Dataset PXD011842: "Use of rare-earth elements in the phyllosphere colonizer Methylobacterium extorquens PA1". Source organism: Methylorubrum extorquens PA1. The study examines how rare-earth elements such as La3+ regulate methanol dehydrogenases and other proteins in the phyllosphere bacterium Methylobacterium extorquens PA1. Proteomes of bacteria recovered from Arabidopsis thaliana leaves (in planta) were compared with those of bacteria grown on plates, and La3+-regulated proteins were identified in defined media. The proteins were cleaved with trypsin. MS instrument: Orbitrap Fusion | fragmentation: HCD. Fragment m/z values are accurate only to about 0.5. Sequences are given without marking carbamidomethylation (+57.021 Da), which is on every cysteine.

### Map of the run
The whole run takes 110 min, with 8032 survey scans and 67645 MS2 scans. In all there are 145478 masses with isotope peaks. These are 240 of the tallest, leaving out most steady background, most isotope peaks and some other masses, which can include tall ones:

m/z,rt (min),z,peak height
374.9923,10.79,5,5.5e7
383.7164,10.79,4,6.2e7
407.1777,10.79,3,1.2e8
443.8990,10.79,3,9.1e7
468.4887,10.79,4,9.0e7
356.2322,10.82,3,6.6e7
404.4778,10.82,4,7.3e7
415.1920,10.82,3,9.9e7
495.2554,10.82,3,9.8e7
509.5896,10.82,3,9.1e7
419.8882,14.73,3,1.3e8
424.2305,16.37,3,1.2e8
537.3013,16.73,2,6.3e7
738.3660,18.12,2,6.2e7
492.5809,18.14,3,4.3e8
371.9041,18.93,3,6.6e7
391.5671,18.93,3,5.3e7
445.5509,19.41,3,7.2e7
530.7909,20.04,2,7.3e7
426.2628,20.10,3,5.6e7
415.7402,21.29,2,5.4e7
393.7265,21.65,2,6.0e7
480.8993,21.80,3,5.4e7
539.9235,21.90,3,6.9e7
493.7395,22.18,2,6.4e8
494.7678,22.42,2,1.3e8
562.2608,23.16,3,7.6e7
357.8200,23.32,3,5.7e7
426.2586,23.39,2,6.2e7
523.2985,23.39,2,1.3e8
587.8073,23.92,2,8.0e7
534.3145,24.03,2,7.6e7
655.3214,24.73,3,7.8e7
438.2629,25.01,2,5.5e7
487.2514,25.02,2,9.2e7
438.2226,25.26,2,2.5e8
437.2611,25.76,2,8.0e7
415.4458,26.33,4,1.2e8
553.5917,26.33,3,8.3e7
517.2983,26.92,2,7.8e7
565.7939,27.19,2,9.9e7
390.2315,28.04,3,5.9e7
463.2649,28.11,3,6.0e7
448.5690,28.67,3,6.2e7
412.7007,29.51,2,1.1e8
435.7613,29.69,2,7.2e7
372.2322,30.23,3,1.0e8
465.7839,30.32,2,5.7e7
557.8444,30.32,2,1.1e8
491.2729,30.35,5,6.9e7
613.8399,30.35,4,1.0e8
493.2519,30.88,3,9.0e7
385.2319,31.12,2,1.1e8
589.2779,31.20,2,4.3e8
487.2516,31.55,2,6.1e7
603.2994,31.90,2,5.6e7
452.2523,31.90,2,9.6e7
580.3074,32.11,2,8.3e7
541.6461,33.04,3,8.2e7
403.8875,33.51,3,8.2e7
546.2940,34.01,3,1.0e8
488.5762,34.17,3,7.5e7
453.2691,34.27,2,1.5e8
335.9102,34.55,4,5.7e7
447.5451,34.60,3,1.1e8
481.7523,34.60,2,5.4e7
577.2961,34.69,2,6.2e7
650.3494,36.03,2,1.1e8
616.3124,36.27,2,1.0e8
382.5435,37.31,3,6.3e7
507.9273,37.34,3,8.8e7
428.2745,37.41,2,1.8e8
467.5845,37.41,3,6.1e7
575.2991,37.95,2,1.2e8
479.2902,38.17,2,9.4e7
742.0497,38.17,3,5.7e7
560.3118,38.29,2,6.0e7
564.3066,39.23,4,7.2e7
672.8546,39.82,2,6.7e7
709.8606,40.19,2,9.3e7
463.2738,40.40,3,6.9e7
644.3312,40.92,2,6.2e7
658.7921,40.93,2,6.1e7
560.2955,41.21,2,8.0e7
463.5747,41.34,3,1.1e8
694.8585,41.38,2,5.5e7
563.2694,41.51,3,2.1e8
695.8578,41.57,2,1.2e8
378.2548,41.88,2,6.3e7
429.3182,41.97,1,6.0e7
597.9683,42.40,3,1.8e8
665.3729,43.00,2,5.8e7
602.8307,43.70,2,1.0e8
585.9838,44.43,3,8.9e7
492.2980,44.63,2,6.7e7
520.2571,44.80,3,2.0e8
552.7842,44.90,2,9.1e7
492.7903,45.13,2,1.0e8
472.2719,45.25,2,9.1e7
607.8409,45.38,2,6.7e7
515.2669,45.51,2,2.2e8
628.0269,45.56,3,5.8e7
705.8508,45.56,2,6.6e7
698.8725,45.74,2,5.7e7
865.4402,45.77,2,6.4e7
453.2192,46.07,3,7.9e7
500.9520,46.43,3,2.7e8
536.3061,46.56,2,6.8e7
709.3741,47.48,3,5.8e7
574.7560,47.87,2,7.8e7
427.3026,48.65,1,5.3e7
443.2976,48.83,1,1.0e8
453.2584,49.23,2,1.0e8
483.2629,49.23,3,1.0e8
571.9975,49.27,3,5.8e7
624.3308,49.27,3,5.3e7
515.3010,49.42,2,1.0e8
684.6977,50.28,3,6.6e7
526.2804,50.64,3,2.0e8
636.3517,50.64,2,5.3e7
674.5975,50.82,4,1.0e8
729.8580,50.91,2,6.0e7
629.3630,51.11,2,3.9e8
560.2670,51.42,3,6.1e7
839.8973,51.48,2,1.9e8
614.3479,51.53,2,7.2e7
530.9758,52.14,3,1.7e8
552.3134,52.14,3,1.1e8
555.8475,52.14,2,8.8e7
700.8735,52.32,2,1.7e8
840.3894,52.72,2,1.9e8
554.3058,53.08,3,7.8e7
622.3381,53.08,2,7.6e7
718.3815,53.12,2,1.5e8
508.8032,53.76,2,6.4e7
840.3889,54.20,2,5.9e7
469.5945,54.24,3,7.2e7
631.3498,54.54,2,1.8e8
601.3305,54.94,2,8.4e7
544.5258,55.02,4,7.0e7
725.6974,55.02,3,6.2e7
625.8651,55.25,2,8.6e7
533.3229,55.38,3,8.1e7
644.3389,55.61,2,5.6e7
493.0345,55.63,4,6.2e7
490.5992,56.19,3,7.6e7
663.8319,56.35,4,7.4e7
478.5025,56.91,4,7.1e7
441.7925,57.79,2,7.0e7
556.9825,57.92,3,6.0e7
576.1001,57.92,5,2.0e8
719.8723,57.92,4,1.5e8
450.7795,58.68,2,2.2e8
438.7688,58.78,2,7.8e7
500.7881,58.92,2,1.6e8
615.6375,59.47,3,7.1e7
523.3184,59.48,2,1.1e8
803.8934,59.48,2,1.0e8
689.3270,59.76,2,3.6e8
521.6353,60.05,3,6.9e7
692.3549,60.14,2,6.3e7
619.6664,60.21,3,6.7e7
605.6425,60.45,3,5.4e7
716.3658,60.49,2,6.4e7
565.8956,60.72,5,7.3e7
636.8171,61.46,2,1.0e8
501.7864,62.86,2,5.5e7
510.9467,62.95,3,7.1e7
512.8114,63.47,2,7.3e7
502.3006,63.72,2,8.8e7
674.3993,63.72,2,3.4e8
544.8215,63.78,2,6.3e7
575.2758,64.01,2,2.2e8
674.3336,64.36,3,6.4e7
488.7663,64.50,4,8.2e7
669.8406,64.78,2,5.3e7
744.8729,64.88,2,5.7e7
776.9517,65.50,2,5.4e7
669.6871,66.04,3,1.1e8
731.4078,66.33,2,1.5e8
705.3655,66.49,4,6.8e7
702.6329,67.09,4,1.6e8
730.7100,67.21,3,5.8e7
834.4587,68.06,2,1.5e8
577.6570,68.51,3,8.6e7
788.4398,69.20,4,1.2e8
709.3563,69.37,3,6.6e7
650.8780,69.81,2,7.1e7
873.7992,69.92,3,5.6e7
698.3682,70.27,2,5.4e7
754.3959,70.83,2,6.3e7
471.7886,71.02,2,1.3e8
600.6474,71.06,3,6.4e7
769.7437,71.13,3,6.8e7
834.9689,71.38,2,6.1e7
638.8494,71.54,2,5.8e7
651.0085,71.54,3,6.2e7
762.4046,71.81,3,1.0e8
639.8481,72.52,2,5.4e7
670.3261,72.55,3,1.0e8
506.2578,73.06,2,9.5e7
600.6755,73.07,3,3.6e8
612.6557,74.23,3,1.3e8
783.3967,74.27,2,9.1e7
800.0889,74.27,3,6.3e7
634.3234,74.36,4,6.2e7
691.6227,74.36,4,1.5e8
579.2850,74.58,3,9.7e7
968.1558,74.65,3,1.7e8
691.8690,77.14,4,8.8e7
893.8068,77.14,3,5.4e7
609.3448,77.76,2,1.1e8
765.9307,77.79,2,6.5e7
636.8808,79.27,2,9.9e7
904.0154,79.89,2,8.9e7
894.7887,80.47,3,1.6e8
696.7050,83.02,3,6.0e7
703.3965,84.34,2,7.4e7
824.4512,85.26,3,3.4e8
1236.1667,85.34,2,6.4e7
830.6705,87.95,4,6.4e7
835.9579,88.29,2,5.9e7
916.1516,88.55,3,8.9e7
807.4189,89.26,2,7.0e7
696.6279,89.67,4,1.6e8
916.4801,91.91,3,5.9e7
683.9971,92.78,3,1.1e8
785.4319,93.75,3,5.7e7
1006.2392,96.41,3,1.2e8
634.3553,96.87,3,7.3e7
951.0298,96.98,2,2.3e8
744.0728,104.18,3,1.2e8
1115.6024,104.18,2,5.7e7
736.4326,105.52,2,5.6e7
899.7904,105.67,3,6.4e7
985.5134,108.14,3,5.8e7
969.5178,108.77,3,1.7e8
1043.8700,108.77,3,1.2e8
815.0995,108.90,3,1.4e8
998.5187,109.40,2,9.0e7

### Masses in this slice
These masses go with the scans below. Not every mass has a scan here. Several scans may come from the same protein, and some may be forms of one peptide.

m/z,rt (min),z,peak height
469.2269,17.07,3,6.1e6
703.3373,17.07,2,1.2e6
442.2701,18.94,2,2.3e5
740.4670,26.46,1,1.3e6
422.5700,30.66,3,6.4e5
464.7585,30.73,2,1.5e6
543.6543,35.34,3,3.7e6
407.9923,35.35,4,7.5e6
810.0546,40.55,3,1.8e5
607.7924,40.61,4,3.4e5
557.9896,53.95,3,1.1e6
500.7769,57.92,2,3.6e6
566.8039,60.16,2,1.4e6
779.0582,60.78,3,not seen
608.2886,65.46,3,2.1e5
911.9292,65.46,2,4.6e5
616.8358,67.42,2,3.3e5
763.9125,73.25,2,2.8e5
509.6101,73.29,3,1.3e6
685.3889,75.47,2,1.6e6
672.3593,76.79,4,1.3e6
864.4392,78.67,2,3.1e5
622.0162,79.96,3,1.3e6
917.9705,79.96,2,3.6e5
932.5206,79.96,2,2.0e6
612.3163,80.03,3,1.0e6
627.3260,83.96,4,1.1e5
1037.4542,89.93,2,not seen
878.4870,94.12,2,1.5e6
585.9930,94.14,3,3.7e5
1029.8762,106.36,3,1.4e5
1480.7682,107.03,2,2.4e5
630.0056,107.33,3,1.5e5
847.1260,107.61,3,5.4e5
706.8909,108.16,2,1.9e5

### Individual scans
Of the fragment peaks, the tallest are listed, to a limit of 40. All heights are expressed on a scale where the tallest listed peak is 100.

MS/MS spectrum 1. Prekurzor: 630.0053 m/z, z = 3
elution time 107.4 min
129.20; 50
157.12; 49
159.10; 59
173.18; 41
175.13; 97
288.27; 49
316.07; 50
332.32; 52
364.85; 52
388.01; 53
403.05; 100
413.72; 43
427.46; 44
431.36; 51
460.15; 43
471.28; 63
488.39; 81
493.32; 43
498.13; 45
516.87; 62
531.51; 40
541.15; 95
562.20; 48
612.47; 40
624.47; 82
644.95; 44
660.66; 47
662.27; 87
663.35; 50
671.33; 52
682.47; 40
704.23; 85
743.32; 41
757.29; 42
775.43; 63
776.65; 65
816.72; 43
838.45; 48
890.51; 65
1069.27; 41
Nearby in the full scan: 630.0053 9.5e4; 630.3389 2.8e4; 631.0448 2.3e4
Annotated peaks:
- y1, 175.13
- y2, 288.27
- y4, 488.39
- y6, 662.27
- y7, 775.43
- y8, 890.51
- a2 or y1-18, 157.12
- imm(W), 159.10
- y6 isotope, 663.35
Best candidate: ALQAMLAWLDLSSAELR
Assignment confidence: 0.90
Source protein: YcaO-like family protein (KEC54_15110, A0AAX3WAH0, Methylorubrum extorquens)

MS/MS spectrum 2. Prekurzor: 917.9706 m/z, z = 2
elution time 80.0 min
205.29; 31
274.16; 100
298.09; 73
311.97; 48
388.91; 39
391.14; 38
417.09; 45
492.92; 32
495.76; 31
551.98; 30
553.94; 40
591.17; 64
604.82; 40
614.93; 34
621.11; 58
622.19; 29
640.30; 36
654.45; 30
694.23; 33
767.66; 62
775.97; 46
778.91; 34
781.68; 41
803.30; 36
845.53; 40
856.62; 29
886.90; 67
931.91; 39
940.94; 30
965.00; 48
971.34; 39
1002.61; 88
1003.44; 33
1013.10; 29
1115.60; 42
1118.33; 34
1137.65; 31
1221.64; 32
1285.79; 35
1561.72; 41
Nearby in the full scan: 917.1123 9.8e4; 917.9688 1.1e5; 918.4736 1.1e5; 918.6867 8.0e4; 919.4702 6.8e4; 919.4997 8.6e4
Annotated peaks:
- y2, 274.16
- y8, 1002.61
- y9, 1115.60
- y11, 1285.79
- b6, 621.11
- b14, 1561.72
- b6 isotope, 622.19
- y8 isotope, 1003.44
Best candidate: TFETAAVLHDFTLDVR
Assignment confidence: 0.90
Source protein: Sulfate ABC transporter ATP-binding protein (BK022_17275, A0A1S1NYA3, Methylorubrum extorquens)

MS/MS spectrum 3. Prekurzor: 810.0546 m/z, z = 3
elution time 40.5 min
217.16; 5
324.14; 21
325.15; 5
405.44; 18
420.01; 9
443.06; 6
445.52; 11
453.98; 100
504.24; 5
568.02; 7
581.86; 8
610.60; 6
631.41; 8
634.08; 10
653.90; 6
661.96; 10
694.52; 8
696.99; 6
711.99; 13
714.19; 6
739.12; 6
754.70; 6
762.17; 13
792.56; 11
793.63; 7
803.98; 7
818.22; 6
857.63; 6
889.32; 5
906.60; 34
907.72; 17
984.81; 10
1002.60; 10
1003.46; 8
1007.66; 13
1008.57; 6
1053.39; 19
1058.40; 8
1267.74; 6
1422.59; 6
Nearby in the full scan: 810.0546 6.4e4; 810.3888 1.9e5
Annotated peaks:
- y7^2+, 405.44
- y8, 906.60
- y8^2+, 453.98
- y9, 1007.66
- y12^2+, 634.08
- y13^2+, 714.19
- y18^2+, 984.81
- y19^2+, 1053.39
- b2, 324.14
- b5, 631.41
- b7, 889.32
- b7^2+, 445.52
- b8, 1002.60
- b9^2+, 581.86
- b10^2+, 610.60
- b11^2+, 653.90
- y6-18, 694.52
- y7-17, 792.56
- b13^2+ or y14-17^2+, 762.17
- y7-17 isotope, 793.63
- y8 isotope, 907.72
- b8 isotope, 1003.46
- y9 isotope, 1008.57
Best candidate: WHHAVEEICGSDTPPSVTHLR
Assignment confidence: 0.99
Source protein: Thioredoxin reductase (trxB, A0A1S1P1D4, Methylorubrum extorquens)

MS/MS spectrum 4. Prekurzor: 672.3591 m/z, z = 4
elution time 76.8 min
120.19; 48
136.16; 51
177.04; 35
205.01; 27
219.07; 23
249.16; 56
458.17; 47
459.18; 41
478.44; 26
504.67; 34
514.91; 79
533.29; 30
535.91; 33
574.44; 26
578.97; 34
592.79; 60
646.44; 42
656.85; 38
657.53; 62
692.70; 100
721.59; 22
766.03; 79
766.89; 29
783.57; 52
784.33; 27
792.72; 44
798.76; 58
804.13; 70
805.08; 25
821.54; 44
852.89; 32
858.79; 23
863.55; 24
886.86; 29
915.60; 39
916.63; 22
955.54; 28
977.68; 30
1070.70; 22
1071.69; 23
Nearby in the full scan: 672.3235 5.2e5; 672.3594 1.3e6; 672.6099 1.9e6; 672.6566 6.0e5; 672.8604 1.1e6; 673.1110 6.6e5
Annotated peaks:
- y5, 533.29
- y6, 646.44
- y7, 783.57
- y9, 955.54
- y9^2+, 478.44
- y10, 1070.70
- y10^2+, 535.91
- y11^2+, 592.79
- y12^2+, 656.85
- y13^2+, 692.70
- y14^2+, 766.03
- y16^2+, 886.86
- y22^3+, 858.79
- b7, 915.60
- b8^2+, 514.91
- b9^2+, 578.97
- imm(F), 120.19
- imm(Y), 136.16
- b7 isotope, 916.63
Best candidate: LYARPWQLQFAELDTAHLTGTVR
Assignment confidence: 0.99
Source protein: Sulfate ABC transporter ATP-binding protein (BK022_17275, A0A1S1NYA3, Methylorubrum extorquens)

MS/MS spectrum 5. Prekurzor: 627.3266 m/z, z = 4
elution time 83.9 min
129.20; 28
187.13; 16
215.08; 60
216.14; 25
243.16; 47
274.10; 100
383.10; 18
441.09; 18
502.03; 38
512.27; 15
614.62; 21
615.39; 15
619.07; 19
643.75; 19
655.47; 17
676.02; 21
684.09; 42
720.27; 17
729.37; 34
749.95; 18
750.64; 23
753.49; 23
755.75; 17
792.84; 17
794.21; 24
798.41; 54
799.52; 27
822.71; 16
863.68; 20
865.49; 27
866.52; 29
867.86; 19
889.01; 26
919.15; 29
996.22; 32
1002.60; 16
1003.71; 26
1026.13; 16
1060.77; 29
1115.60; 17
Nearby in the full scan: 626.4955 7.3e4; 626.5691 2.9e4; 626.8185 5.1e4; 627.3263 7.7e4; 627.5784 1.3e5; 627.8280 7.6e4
Against scan 2, the neutral mass is about 671.35 Da heavier. Recurring here: scan 2's y2, y8 and y9.
Annotated peaks:
- y2, 274.10
- y6, 750.64
- y7, 865.49
- y8, 1002.60
- y9, 1115.60
- y11^2+, 643.75
- y13^2+, 729.37
- y14^2+, 794.21
- y15^2+, 867.86
- y18^3+, 684.09
- y20^3+, 755.75
- y21^3+, 798.41
- b2, 243.16
- a2, 215.08
- y8^2+ or y4, 502.03
- b6-17 or y17^3+, 655.47
Best candidate: IEDVSKTFETAAVLHDFTLDVR
Assignment confidence: 0.99
Source protein: Sulfate ABC transporter ATP-binding protein (BK022_17275, A0A1S1NYA3, Methylorubrum extorquens)

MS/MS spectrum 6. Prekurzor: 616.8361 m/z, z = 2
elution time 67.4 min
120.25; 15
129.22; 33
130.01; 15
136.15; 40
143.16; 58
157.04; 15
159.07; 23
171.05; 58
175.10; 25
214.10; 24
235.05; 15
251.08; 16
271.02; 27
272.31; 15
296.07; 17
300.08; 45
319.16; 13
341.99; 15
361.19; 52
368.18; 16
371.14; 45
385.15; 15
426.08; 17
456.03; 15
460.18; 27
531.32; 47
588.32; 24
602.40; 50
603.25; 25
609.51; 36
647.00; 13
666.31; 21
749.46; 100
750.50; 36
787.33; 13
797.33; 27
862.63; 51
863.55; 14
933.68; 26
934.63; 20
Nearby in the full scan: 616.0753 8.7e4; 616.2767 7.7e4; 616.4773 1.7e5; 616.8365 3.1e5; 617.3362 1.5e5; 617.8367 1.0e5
Annotated peaks:
- y1, 175.10
- y3, 361.19
- y4, 460.18
- y5, 531.32
- y6, 602.40
- y7, 749.46
- y8, 862.63
- y9, 933.68
- b2, 171.05
- b3, 300.08
- b4, 371.14
- y1-18, 157.04
- a2, 143.16
- a3, 272.31
- imm(F), 120.25
- y6 isotope, 603.25
- y7 isotope, 750.50
- y8 isotope, 863.55
Best candidate: AVEALFAAVGER
Assignment confidence: 0.99
Source protein: Putative short-chain dehydrogenase/reductase (TK0001_0948, A0A2N9AK64, Methylorubrum extorquens)

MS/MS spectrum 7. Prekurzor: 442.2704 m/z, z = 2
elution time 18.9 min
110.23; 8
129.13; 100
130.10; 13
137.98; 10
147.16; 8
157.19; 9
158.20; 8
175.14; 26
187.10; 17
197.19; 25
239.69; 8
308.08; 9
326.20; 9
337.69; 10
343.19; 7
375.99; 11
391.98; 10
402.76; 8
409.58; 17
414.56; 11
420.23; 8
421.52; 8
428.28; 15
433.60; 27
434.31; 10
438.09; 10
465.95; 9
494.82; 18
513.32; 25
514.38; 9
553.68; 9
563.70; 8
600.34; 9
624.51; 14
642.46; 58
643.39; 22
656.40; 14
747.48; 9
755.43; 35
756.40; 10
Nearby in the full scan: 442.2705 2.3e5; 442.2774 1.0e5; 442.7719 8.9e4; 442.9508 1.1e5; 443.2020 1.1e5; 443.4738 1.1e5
Annotated peaks:
- y1, 175.14
- y3, 343.19
- y5, 513.32
- y6, 642.46
- y7, 755.43
- b4, 428.28
- y1-18, 157.19
- y3-17, 326.20
- y5 isotope, 514.38
- y6 isotope, 643.39
- y7 isotope, 756.40
Best candidate: KIEGLPAR
Assignment confidence: 0.99
Source protein: YcaO-like family protein (KEC54_15110, A0AAX3WAH0, Methylorubrum extorquens)

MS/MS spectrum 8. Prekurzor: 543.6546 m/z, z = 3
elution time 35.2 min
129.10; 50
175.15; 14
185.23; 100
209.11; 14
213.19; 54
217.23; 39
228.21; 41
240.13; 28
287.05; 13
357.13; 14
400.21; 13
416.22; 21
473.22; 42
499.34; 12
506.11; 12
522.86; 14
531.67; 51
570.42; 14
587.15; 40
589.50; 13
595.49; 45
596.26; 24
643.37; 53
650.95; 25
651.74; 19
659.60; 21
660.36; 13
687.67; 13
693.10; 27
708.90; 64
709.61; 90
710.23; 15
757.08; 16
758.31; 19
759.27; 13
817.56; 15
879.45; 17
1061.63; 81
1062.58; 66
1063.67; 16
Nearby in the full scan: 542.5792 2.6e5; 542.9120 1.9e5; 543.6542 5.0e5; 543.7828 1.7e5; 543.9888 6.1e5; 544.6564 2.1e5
Annotated peaks:
- y1, 175.15
- y3, 416.22
- y7, 817.56
- y9, 1061.63
- y9^2+, 531.67
- y10^2+, 595.49
- y11^2+, 659.60
- y12^2+, 708.90
- y12^3+, 473.22
- y13^2+, 758.31
- b2, 213.19
- a2, 185.23
- y13^3+ or b9-17^2+, 506.11
- y9 isotope, 1062.58
Best candidate: LVVQKPFSQADLKR
Assignment confidence: 0.99
Source protein: Response regulator (BK022_19135, A0A1S1P2M2, Methylorubrum extorquens)

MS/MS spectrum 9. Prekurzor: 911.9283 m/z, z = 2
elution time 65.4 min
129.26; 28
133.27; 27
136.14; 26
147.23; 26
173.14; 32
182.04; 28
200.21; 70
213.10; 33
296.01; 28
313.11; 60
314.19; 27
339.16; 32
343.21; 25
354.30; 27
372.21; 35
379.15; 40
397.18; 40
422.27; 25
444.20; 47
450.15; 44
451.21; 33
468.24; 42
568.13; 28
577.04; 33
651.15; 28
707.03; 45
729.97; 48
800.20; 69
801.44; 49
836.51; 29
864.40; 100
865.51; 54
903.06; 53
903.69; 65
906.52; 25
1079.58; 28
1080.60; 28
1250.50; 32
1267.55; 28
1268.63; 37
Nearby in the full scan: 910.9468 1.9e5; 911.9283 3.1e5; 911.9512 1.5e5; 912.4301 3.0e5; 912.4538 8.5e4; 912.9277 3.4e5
Annotated peaks:
- y1, 147.23
- y10, 1079.58
- y12, 1267.55
- b2, 200.21
- b3, 313.11
- y1-18, 129.26
- b2-18, 182.04
- b3-17, 296.01
- b4-17, 397.18
- b5-17, 468.24
- prec-18^2+, 903.06
Best candidate: QAITAAGMGCMAALEAEK
Assignment confidence: 0.90
Source protein: Thioredoxin reductase (trxB, A0A1S1P1D4, Methylorubrum extorquens)

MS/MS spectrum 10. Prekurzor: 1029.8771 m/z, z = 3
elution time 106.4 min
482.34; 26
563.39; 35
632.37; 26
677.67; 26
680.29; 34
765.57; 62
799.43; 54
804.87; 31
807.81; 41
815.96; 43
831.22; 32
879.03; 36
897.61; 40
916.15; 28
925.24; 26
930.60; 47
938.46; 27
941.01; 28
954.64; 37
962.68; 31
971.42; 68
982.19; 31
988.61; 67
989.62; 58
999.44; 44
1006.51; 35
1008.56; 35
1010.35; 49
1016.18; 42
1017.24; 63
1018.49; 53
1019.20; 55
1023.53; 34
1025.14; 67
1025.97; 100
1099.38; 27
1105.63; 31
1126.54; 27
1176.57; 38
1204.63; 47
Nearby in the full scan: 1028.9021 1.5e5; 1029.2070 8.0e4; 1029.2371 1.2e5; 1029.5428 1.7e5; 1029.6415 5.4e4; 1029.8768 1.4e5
Annotated peaks: none made
Best candidate: no reliable match

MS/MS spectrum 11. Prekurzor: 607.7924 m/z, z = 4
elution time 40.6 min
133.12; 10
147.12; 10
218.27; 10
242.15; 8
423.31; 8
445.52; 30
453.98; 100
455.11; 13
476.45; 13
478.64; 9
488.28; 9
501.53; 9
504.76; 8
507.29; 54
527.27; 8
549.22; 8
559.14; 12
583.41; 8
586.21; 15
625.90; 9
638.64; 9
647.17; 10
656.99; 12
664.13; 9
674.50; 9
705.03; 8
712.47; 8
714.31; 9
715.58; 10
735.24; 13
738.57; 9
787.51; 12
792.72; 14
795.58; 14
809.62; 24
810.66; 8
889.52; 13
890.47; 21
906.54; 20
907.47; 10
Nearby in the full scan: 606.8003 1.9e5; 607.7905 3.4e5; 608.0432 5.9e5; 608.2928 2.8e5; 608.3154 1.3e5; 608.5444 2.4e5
The same neutral mass as scan 3, in a different charge state and at about the same time. Recurring here: scan 3's b7, b7^2+, y8, y8^2+ and y13^2+.
Annotated peaks:
- y6, 712.47
- y7, 809.62
- y8, 906.54
- y8^2+, 453.98
- y9^2+, 504.76
- y12^3+, 423.31
- y13^2+, 714.31
- y13^3+, 476.45
- y18^3+, 656.99
- b7, 889.52
- b7^2+, 445.52
- y13-18^2+, 705.03
- y8 isotope, 907.47
Best candidate: WHHAVEEICGSDTPPSVTHLR
Assignment confidence: 0.90
Source protein: Thioredoxin reductase (trxB, A0A1S1P1D4, Methylorubrum extorquens)

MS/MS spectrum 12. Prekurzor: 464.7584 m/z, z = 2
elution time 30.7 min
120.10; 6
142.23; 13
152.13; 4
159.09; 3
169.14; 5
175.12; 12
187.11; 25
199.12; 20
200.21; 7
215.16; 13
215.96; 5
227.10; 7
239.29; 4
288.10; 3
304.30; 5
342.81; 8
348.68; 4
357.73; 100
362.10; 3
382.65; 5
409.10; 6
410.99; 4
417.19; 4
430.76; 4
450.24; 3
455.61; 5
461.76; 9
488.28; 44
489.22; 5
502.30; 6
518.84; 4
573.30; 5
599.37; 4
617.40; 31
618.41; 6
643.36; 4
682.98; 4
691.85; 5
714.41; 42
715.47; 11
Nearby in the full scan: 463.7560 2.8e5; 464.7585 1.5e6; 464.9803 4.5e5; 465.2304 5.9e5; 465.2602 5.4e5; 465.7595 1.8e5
Annotated peaks:
- y1, 175.12
- y2, 304.30
- y3, 417.19
- y4, 488.28
- y5, 617.40
- y6, 714.41
- y6^2+, 357.73
- b2, 215.16
- y5-18, 599.37
- a2, 187.11
- y4 isotope, 489.22
- y5 isotope, 618.41
- y6 isotope, 715.47
Best candidate: LTPEAIER
Assignment confidence: 0.99
Source protein: YcaO-like family protein (KEC54_15110, A0AAX3WAH0, Methylorubrum extorquens)

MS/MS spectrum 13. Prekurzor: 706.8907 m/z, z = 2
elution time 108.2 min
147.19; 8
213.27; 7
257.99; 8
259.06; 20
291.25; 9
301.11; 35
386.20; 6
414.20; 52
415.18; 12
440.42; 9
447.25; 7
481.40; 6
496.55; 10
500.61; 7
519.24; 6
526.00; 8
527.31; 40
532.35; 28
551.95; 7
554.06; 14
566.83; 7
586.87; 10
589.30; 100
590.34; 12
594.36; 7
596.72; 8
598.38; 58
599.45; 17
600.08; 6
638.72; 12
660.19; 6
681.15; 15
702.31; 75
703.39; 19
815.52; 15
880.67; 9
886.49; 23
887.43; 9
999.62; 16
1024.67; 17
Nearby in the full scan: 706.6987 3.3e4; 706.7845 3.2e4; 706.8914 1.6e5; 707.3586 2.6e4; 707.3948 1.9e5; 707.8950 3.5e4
Annotated peaks:
- y1, 147.19
- y3, 291.25
- y6, 532.35
- y7, 589.30
- y8, 702.31
- y9, 815.52
- y10, 886.49
- y11, 999.62
- y11^2+, 500.61
- b3, 301.11
- b4, 414.20
- b5, 527.31
- b6, 598.38
- a4, 386.20
- b4 isotope, 415.18
- y7 isotope, 590.34
- b6 isotope, 599.45
- y8 isotope, 703.39
- y10 isotope, 887.43
Best candidate: (+43.01)-AGELLALLGPSGSGK
Assignment confidence: 0.90
Source protein: Sulfate ABC transporter ATP-binding protein (BK022_17275, A0A1S1NYA3, Methylorubrum extorquens)

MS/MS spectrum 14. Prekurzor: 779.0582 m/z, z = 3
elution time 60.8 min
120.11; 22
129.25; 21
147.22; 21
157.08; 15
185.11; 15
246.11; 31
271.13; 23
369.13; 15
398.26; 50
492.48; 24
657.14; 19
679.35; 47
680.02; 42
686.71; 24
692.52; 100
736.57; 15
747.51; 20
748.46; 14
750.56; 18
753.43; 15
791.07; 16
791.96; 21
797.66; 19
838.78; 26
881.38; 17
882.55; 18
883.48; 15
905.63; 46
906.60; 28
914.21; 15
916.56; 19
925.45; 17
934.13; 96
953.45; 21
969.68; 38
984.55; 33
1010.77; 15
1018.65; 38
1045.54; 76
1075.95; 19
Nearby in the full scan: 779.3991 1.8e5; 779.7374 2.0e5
Annotated peaks: none made
Best candidate: unidentified

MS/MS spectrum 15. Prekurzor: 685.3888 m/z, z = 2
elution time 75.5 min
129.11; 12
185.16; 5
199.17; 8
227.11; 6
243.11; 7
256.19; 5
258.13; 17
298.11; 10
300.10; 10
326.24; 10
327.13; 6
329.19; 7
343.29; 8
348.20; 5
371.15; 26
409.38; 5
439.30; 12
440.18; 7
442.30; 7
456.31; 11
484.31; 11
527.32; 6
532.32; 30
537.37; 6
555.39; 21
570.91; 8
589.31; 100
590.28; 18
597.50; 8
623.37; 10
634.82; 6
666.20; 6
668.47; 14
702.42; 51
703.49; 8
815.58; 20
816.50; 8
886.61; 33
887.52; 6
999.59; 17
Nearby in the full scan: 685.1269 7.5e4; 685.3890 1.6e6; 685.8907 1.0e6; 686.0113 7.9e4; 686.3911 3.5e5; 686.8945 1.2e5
Against scan 13, the neutral mass is about 43.00 Da lighter. Recurring here: that scan's y6, y7, y8, y9, y10 and y11. Moved by the same mass: that scan's b3 to 258.13, b4 to 371.15, b5 to 484.31, b6 to 555.39.
Annotated peaks:
- y4, 348.20
- y6, 532.32
- y7, 589.31
- y8, 702.42
- y9, 815.58
- y10, 886.61
- y11, 999.59
- b2, 129.11
- b3, 258.13
- b4, 371.15
- b5, 484.31
- b6, 555.39
- b7, 668.47
- b6-18, 537.37
- a5, 456.31
- a6, 527.32
- y7 isotope, 590.28
- y8 isotope, 703.49
- y9 isotope, 816.50
- y10 isotope, 887.52
Best candidate: AGELLALLGPSGSGK
Assignment confidence: 0.99
Source protein: Sulfate ABC transporter ATP-binding protein (BK022_17275, A0A1S1NYA3, Methylorubrum extorquens)

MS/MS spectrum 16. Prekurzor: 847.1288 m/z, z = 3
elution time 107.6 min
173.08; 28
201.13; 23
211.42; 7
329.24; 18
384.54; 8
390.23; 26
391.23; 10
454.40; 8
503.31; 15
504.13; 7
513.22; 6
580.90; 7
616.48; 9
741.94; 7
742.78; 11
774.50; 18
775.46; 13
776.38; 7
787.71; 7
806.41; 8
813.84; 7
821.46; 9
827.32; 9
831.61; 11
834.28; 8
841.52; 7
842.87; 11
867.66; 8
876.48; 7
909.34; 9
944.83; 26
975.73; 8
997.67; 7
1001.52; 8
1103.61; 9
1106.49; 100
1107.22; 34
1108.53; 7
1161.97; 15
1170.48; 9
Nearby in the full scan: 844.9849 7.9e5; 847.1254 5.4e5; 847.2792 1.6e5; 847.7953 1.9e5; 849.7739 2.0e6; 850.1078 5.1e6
Annotated peaks:
- y4, 390.23
- y5, 503.31
- y6, 616.48
- y8, 774.50
- y11, 1103.61
- y17^2+, 909.34
- y18^2+, 944.83
- y19^2+, 1001.52
- y21^2+, 1106.49
- y22^2+, 1170.48
- b2, 201.13
- b3, 329.24
- a2, 173.08
- y5 isotope, 504.13
Best candidate: TVQPLIAEIDKEVEEASAILGASR
Assignment confidence: 0.90
Source protein: Sulfate transport system permease protein CysT (cysT, A0A1S1P1Z3, Methylorubrum extorquens)

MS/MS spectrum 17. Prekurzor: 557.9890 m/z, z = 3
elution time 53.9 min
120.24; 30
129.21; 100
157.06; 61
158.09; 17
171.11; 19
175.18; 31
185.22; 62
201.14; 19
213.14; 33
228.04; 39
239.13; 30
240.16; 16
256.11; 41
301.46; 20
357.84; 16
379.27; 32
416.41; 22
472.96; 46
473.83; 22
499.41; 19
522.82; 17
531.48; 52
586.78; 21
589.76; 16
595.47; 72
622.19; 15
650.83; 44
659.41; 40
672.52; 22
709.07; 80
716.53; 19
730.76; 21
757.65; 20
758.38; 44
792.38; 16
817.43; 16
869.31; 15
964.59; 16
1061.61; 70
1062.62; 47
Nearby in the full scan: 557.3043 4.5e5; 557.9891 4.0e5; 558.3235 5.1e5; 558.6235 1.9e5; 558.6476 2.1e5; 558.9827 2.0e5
Compared with scan 8, the neutral mass is about 43.00 Da heavier. Recurring here: scan 8's y3, y7, y9, y10^2+, y11^2+, y12^2+, y12^3+ and y13^2+. Moved by the same mass: that scan's b2 to 256.11.
Annotated peaks:
- y1, 175.18
- y3, 416.41
- y7, 817.43
- y8, 964.59
- y9, 1061.61
- y10^2+, 595.47
- y11^2+, 659.41
- y12^2+, 709.07
- y12^3+, 472.96
- y13^2+, 758.38
- b1, 157.06
- b2, 256.11
- a1, 129.21
- a2, 228.04
- y4 or y9^2+, 531.48
- imm(F), 120.24
- y9 isotope, 1062.62
Best candidate: (+43.01)-LVVQKPFSQADLKR
Assignment confidence: 0.85
Alternatives: another sequence or form (0.15)
Source protein: Response regulator (BK022_19135, A0A1S1P2M2, Methylorubrum extorquens)

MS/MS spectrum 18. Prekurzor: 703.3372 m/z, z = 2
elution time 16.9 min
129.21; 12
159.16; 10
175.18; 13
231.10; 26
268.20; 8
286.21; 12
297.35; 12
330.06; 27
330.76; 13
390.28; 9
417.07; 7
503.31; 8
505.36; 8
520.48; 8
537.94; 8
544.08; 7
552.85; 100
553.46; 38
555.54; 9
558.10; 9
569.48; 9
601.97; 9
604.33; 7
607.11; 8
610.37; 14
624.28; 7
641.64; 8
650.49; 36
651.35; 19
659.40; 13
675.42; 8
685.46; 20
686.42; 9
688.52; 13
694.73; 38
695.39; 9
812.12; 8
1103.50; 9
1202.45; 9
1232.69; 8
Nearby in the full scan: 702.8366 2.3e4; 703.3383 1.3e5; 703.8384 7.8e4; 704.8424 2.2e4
Annotated peaks:
- y1, 175.18
- y4, 390.28
- y6, 659.40
- y10^2+, 552.85
- y11^2+, 610.37
- b10, 1103.50
- y3-17, 286.21
- y11-17, 1202.45
- a2, 159.16
- a6, 604.33
- prec-18^2+, 694.73
Best candidate: SVDSNEDRLSGAR
Assignment confidence: 0.99
Source protein: Response regulator (BK022_19135, A0A1S1P2M2, Methylorubrum extorquens)

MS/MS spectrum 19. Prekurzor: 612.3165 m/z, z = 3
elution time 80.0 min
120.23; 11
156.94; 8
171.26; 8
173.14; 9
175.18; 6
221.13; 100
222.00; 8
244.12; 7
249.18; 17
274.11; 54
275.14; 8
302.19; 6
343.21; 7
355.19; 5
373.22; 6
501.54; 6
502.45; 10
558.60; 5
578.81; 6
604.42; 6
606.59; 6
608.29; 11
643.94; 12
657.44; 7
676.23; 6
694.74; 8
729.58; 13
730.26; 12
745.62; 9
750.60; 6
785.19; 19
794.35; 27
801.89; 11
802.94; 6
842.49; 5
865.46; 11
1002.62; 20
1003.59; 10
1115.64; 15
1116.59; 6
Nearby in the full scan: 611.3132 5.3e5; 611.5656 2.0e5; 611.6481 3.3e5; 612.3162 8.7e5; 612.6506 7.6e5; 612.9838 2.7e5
Same neutral mass as scan 2, at another charge and at about the same time. The peaks in common include scan 2's y2, y8 and y9.
Annotated peaks:
- y1, 175.18
- y2, 274.11
- y4, 502.45
- y5^2+, 302.19
- y6, 750.60
- y7, 865.46
- y8, 1002.62
- y9, 1115.64
- y9^2+, 558.60
- y13^2+, 729.58
- y14^2+, 794.35
- y15^3+, 578.81
- b2, 249.18
- y14-18^2+, 785.19
- a2, 221.13
- prec-18^3+, 606.59
- imm(F), 120.23
- y8 isotope, 1003.59
- y9 isotope, 1116.59
Best candidate: TFETAAVLHDFTLDVR
Assignment confidence: 0.99
Source protein: Sulfate ABC transporter ATP-binding protein (BK022_17275, A0A1S1NYA3, Methylorubrum extorquens)

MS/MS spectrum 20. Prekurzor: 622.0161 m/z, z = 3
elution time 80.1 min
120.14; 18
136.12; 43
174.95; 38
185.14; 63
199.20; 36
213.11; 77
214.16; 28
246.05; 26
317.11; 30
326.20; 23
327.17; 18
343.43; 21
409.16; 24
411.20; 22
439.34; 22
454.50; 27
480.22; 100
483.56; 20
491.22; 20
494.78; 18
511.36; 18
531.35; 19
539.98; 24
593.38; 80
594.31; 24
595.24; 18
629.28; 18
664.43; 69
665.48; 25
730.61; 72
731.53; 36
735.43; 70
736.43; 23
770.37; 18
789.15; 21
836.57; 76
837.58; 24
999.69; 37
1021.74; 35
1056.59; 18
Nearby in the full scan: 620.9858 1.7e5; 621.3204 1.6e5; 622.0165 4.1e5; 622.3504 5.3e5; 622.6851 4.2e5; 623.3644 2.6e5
Annotated peaks:
- y1, 174.95
- y2, 246.05
- y3, 317.11
- y4, 480.22
- y5, 593.38
- y6, 664.43
- y7, 735.43
- y8, 836.57
- y9, 999.69
- y10, 1056.59
- y16^2+, 770.37
- b2, 213.11
- b3, 326.20
- b4, 439.34
- y9-18^2+, 491.22
- a2, 185.14
- imm(Y), 136.12
- y5 isotope, 594.31
- y6 isotope, 665.48
- y7 isotope, 736.43
- y8 isotope, 837.58
Best candidate: LVIIGSGPAGYTAAIYAAR
Assignment confidence: 0.99
Source protein: Thioredoxin reductase (trxB, A0A1S1P1D4, Methylorubrum extorquens)

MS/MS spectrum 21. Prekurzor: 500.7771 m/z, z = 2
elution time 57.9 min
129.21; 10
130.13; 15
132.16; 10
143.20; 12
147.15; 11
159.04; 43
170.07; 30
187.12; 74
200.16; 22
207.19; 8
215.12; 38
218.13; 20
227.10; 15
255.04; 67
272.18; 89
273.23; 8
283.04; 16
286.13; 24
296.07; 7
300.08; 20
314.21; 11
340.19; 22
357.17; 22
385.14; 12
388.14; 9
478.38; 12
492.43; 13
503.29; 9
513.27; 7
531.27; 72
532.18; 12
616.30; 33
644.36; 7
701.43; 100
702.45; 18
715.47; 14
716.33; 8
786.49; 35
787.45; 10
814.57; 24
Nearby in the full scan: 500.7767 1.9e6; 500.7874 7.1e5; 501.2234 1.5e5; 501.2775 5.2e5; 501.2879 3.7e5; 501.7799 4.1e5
Annotated peaks:
- y1, 147.15
- y2, 218.13
- y5, 531.27
- y6, 644.36
- y7, 701.43
- y8, 814.57
- b2, 300.08
- b3, 357.17
- y1-17, 130.13
- y2-18, 200.16
- y5-18, 513.27
- b3-17, 340.19
- a2, 272.18
- y5 isotope, 532.18
- y7 isotope, 702.45
Best candidate: WLGLPSEAK
Assignment confidence: 0.99
Source protein: Thioredoxin reductase (trxB, A0A1S1P1D4, Methylorubrum extorquens)

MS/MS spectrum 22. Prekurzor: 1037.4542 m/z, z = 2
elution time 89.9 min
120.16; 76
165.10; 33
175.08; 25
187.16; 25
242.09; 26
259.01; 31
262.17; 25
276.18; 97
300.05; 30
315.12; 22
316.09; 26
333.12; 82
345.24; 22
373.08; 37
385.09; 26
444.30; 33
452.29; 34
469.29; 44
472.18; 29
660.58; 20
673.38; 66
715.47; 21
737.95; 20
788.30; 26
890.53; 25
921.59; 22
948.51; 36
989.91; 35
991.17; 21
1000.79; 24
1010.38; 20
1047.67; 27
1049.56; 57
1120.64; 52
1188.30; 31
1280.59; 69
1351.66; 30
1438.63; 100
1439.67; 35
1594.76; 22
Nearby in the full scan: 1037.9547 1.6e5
Annotated peaks:
- y1, 175.08
- y3, 469.29
- y5, 673.38
- y6, 788.30
- y7, 948.51
- y8, 1049.56
- y9, 1120.64
- y10, 1280.59
- y11, 1351.66
- y12, 1438.63
- y14, 1594.76
- b2, 276.18
- b3, 333.12
- b2-17, 259.01
- b3-18, 315.12
- b3-17, 316.09
- a4 or y3-17, 452.29
- y12 isotope, 1439.67
Best candidate: FQGFGVSACATCDGFFFR
Assignment confidence: 0.99
Source protein: Thioredoxin reductase (trxB, A0A1S1P1D4, Methylorubrum extorquens)

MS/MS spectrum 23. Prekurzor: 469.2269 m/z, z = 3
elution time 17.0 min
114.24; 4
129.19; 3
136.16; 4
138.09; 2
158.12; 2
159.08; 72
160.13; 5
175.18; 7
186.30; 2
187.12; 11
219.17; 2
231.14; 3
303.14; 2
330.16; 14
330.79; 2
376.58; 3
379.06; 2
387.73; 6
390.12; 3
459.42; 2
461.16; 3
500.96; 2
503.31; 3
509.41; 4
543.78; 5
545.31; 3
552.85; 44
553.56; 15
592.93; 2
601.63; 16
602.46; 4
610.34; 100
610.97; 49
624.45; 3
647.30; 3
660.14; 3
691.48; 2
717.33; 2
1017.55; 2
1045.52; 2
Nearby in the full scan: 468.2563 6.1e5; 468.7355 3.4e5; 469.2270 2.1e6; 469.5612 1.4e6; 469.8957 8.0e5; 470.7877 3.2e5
The same neutral mass as scan 18, in a different charge state and at about the same time. Recurring here: scan 18's y1, y4, y10^2+ and y11^2+.
Annotated peaks:
- y1, 175.18
- y3, 303.14
- y4, 390.12
- y6^2+, 330.16
- y7^2+, 387.73
- y9, 1017.55
- y10^2+, 552.85
- y11^2+, 610.34
- y12^2+, 660.14
- b2, 187.12
- a2, 159.08
- y11-18^2+ or y11-17^2+, 601.63
Best candidate: SVDSNEDRLSGAR
Assignment confidence: 0.99
Source protein: Response regulator (BK022_19135, A0A1S1P2M2, Methylorubrum extorquens)

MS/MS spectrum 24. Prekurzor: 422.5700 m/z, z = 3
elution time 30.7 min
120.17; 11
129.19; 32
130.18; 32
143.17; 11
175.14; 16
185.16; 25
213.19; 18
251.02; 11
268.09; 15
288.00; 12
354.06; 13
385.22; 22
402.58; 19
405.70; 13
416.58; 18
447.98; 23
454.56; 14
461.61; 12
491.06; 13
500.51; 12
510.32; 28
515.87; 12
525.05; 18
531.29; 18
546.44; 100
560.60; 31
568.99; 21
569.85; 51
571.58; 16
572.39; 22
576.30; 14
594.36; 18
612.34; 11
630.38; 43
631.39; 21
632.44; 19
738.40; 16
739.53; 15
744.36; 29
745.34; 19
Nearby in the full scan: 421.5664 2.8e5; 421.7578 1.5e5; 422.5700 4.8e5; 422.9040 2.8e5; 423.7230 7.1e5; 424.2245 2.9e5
Annotated peaks:
- b2, 268.09
- b4, 510.32
- b6, 738.40
- b7^2+, 447.98
- b9^2+, 525.05
- b10^2+, 560.60
- y1-18, 129.19
- b2-17, 251.02
- b9-18^2+, 515.87
- prec-18^3+, 416.58
Best candidate: (-17.03)-QRIEIDRPGAK
Assignment confidence: 0.98
Source protein: Sulfate ABC transporter ATP-binding protein (BK022_17275, A0A1S1NYA3, Methylorubrum extorquens)

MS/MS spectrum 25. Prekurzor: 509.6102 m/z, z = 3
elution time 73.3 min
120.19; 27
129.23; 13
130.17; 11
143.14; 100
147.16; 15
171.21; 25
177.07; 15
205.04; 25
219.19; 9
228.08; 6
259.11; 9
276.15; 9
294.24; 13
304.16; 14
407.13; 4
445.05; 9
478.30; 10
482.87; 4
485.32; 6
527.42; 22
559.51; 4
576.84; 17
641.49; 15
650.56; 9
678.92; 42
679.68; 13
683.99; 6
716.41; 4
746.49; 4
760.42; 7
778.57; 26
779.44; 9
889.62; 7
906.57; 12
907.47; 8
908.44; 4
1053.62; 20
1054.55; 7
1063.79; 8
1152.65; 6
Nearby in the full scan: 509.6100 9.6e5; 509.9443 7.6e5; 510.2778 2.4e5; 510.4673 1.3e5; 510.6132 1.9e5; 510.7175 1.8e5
Annotated peaks:
- y1, 147.16
- y2, 294.24
- y4, 478.30
- y5, 641.49
- y6, 778.57
- y7, 906.57
- y8, 1053.62
- y8^2+, 527.42
- y9, 1152.65
- y9^2+, 576.84
- y10^2+, 650.56
- y11^2+, 678.92
- b2, 171.21
- b3, 228.08
- y1-18, 129.23
- y2-18, 276.15
- y7-17, 889.62
- a2, 143.14
- imm(F), 120.19
- y6 isotope, 779.44
- y7 isotope, 907.47
- y8 isotope, 1054.55
Best candidate: AVGFVFQHYALFK
Assignment confidence: 0.99
Source protein: Sulfate ABC transporter ATP-binding protein (BK022_17275, A0A1S1NYA3, Methylorubrum extorquens)

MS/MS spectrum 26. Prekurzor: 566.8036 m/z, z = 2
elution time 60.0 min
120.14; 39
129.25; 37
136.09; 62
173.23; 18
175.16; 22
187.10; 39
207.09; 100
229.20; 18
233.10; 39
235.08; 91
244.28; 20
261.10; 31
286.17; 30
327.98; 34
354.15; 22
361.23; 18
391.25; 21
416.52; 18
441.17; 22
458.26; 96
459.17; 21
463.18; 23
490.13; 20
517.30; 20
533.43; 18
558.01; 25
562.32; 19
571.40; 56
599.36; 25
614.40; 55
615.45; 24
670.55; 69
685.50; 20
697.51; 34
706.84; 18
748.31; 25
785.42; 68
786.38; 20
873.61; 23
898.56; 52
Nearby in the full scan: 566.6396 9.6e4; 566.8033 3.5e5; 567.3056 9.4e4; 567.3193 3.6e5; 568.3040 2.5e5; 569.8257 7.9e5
Annotated peaks:
- y1, 175.16
- y3, 361.23
- y4, 458.26
- y5, 571.40
- y5^2+, 286.17
- y6, 670.55
- y7, 785.42
- y8, 898.56
- b2, 235.08
- b4, 463.18
- b5, 562.32
- a2, 207.09
- prec-18^2+, 558.01
- imm(Y), 136.09
- y4 isotope, 459.17
- y7 isotope, 786.38
Best candidate: AYLDVLPEGR
Assignment confidence: 0.99
Source protein: YcaO-like family protein (KEC54_15110, A0AAX3WAH0, Methylorubrum extorquens)

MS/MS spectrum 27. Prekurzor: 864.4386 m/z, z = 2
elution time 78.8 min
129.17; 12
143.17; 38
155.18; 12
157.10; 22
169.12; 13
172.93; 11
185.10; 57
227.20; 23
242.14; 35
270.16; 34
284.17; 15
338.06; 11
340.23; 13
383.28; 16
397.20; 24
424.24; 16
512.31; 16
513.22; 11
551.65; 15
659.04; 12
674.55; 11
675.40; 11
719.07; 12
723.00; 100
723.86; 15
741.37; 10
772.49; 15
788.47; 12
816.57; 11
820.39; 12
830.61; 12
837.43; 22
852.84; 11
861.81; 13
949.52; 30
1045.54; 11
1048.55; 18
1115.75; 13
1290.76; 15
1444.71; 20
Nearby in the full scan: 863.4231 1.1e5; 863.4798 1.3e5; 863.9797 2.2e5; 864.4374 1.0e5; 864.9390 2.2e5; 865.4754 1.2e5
Annotated peaks:
- y2, 338.06
- y6, 820.39
- y7, 949.52
- y8, 1048.55
- y10, 1290.76
- y11^2+, 674.55
- y12, 1444.71
- y12^2+, 723.00
- y13^2+, 772.49
- b2, 185.10
- b3, 284.17
- b6, 551.65
- a2 or y1-18, 157.10
Best candidate: AIVPGLEVETMSYYR
Assignment confidence: 0.99
Source protein: YcaO-like family protein (KEC54_15110, A0AAX3WAH0, Methylorubrum extorquens)

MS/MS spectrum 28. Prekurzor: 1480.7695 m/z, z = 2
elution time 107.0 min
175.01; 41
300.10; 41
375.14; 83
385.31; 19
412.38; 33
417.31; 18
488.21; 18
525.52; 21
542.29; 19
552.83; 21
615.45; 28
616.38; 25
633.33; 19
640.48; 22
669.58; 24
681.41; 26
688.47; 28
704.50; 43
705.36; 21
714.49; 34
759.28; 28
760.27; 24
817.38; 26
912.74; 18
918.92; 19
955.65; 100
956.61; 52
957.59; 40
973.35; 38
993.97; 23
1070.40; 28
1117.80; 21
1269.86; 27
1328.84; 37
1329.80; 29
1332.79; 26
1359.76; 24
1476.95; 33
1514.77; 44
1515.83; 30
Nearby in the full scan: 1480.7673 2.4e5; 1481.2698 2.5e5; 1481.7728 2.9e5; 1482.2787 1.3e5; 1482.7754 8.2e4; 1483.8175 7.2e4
Annotated peaks:
- y1, 175.01
- y3, 375.14
- y4, 488.21
- y6, 688.47
- y7, 759.28
- y9, 955.65
- y12, 1328.84
- y14, 1514.77
- y5-17, 542.29
- b6-18, 633.33
- b7-18, 704.50
- b8-18, 817.38
- b7-18 isotope, 705.36
- y9 isotope, 956.61
- y12 isotope, 1329.80
- y14 isotope, 1515.83
Best candidate: SESFTVAILDVNVAGEPIYPVAEAIAER
Assignment confidence: 0.90
Source protein: Response regulator (BK022_19135, A0A1S1P2M2, Methylorubrum extorquens)

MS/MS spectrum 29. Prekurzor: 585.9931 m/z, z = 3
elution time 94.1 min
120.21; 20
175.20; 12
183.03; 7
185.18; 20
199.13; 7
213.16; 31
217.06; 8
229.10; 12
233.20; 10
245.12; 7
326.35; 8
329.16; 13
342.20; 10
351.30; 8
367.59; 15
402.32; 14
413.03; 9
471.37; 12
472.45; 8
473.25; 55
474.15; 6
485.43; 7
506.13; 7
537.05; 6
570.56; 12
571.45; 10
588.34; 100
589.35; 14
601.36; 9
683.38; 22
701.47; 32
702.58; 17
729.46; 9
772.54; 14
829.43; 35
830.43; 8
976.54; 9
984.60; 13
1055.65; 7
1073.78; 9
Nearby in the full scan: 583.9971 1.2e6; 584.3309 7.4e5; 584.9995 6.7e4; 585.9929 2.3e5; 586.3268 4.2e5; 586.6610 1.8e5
Annotated peaks:
- y1, 175.20
- y3, 402.32
- y4, 473.25
- y5, 588.34
- y6, 701.47
- y6^2+, 351.30
- y7, 772.54
- y9, 976.54
- y10, 1073.78
- b2, 213.16
- b3, 326.35
- b6, 683.38
- b9, 984.60
- b10, 1055.65
- a2, 185.18
- y8 or y15^2+, 829.43
- imm(F), 120.21
- y4 isotope, 474.15
- y5 isotope, 589.35
- y6 isotope, 702.58
Best candidate: VLLLDEPFGALDAQVR
Assignment confidence: 0.99
Source protein: Sulfate ABC transporter ATP-binding protein (BK022_17275, A0A1S1NYA3, Methylorubrum extorquens)

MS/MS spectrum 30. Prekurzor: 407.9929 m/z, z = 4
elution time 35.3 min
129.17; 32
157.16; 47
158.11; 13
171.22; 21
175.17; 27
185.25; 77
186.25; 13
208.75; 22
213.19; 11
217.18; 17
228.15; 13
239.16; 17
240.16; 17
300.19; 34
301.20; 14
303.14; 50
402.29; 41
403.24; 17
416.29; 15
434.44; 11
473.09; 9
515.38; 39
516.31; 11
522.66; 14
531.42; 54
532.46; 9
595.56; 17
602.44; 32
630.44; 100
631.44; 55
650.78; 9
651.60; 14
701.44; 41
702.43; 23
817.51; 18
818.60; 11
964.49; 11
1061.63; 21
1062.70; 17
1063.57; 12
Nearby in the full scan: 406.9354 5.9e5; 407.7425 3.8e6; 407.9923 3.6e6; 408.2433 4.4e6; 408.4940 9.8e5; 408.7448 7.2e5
Same neutral mass as scan 8, at another charge and at about the same time. Shared peaks include that scan's b2, y1, y3, y7, y9, y10^2+ and y12^3+.
Annotated peaks:
- y1, 175.17
- y2, 303.14
- y3, 416.29
- y3^2+, 208.75
- y5, 602.44
- y7, 817.51
- y8, 964.49
- y9, 1061.63
- y10^2+, 595.56
- y12^3+, 473.09
- b2, 213.19
- y1-18, 157.16
- a2, 185.25
- y4 or y9^2+, 531.42
- y7 isotope, 818.60
- y9 isotope, 1062.70
Best candidate: LVVQKPFSQADLKR
Assignment confidence: 0.99
Source protein: Response regulator (BK022_19135, A0A1S1P2M2, Methylorubrum extorquens)

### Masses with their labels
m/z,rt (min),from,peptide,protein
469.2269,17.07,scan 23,SVDSNEDRLSGAR,Response regulator (A0A1S1P2M2)
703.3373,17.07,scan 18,SVDSNEDRLSGAR,Response regulator (A0A1S1P2M2)
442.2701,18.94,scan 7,KIEGLPAR,YcaO-like family protein (A0AAX3WAH0)
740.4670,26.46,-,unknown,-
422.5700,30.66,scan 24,(-17.03)-QRIEIDRPGAK,Sulfate ABC transporter ATP-binding protein (A0A1S1NYA3)
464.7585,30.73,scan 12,LTPEAIER,YcaO-like family protein (A0AAX3WAH0)
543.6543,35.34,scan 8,LVVQKPFSQADLKR,Response regulator (A0A1S1P2M2)
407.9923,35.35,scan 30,LVVQKPFSQADLKR,Response regulator (A0A1S1P2M2)
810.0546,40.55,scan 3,WHHAVEEICGSDTPPSVTHLR,trxB
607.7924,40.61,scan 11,WHHAVEEICGSDTPPSVTHLR,trxB
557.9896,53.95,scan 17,(+43.01)-LVVQKPFSQADLKR,Response regulator (A0A1S1P2M2)
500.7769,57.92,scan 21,WLGLPSEAK,trxB
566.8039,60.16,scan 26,AYLDVLPEGR,YcaO-like family protein (A0AAX3WAH0)
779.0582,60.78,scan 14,unknown,-
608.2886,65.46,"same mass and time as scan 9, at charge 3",QAITAAGMGCMAALEAEK,trxB
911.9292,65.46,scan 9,QAITAAGMGCMAALEAEK,trxB
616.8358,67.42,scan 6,AVEALFAAVGER,Putative short-chain dehydrogenase/reductase (A0A2N9AK64)
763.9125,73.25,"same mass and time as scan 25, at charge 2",AVGFVFQHYALFK,Sulfate ABC transporter ATP-binding protein (A0A1S1NYA3)
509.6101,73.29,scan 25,AVGFVFQHYALFK,Sulfate ABC transporter ATP-binding protein (A0A1S1NYA3)
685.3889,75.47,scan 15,AGELLALLGPSGSGK,Sulfate ABC transporter ATP-binding protein (A0A1S1NYA3)
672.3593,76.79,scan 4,LYARPWQLQFAELDTAHLTGTVR,Sulfate ABC transporter ATP-binding protein (A0A1S1NYA3)
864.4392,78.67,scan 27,AIVPGLEVETMSYYR,YcaO-like family protein (A0AAX3WAH0)
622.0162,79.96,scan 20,LVIIGSGPAGYTAAIYAAR,trxB
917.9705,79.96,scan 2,TFETAAVLHDFTLDVR,Sulfate ABC transporter ATP-binding protein (A0A1S1NYA3)
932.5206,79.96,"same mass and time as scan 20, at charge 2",LVIIGSGPAGYTAAIYAAR,trxB
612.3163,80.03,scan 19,TFETAAVLHDFTLDVR,Sulfate ABC transporter ATP-binding protein (A0A1S1NYA3)
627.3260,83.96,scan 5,IEDVSKTFETAAVLHDFTLDVR,Sulfate ABC transporter ATP-binding protein (A0A1S1NYA3)
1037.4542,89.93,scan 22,FQGFGVSACATCDGFFFR,trxB
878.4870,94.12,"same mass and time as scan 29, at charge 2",VLLLDEPFGALDAQVR,Sulfate ABC transporter ATP-binding protein (A0A1S1NYA3)
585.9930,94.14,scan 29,VLLLDEPFGALDAQVR,Sulfate ABC transporter ATP-binding protein (A0A1S1NYA3)
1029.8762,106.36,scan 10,unknown,-
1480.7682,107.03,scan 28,SESFTVAILDVNVAGEPIYPVAEAIAER,Response regulator (A0A1S1P2M2)
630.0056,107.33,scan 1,ALQAMLAWLDLSSAELR,YcaO-like family protein (A0AAX3WAH0)
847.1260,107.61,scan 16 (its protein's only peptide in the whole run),TVQPLIAEIDKEVEEASAILGASR,cysT (rests on one peptide)
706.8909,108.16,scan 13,(+43.01)-AGELLALLGPSGSGK,Sulfate ABC transporter ATP-binding protein (A0A1S1NYA3)

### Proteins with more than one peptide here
- Scans 1, 7, 12, 26 and 27: 5 peptides of YcaO-like family protein (KEC54_15110, A0AAX3WAH0, Methylorubrum extorquens). These scans cover residues 31-38, 45-54, 362-378, 440-454 and 485-492 of its 539 residues.
- Scans 2, 4, 5, 13, 15, 19, 24, 25 and 29: 7 peptides of Sulfate ABC transporter ATP-binding protein (BK022_17275, A0A1S1NYA3, Methylorubrum extorquens). These scans cover residues 9-45, 79-91, 161-176, 277-299 and 308-318 of its 347 residues.
- Scans 3, 9, 11, 20, 21 and 22: 5 peptides of Thioredoxin reductase (trxB, A0A1S1P1D4, Methylorubrum extorquens). These scans cover residues 8-26, 119-145, 201-221 and 290-307 of its 324 residues.
- Scans 8, 17, 18, 23, 28 and 30: 3 peptides of Response regulator (BK022_19135, A0A1S1P2M2, Methylorubrum extorquens). These scans cover residues 2-14, 55-82 and 105-118 of its 130 residues.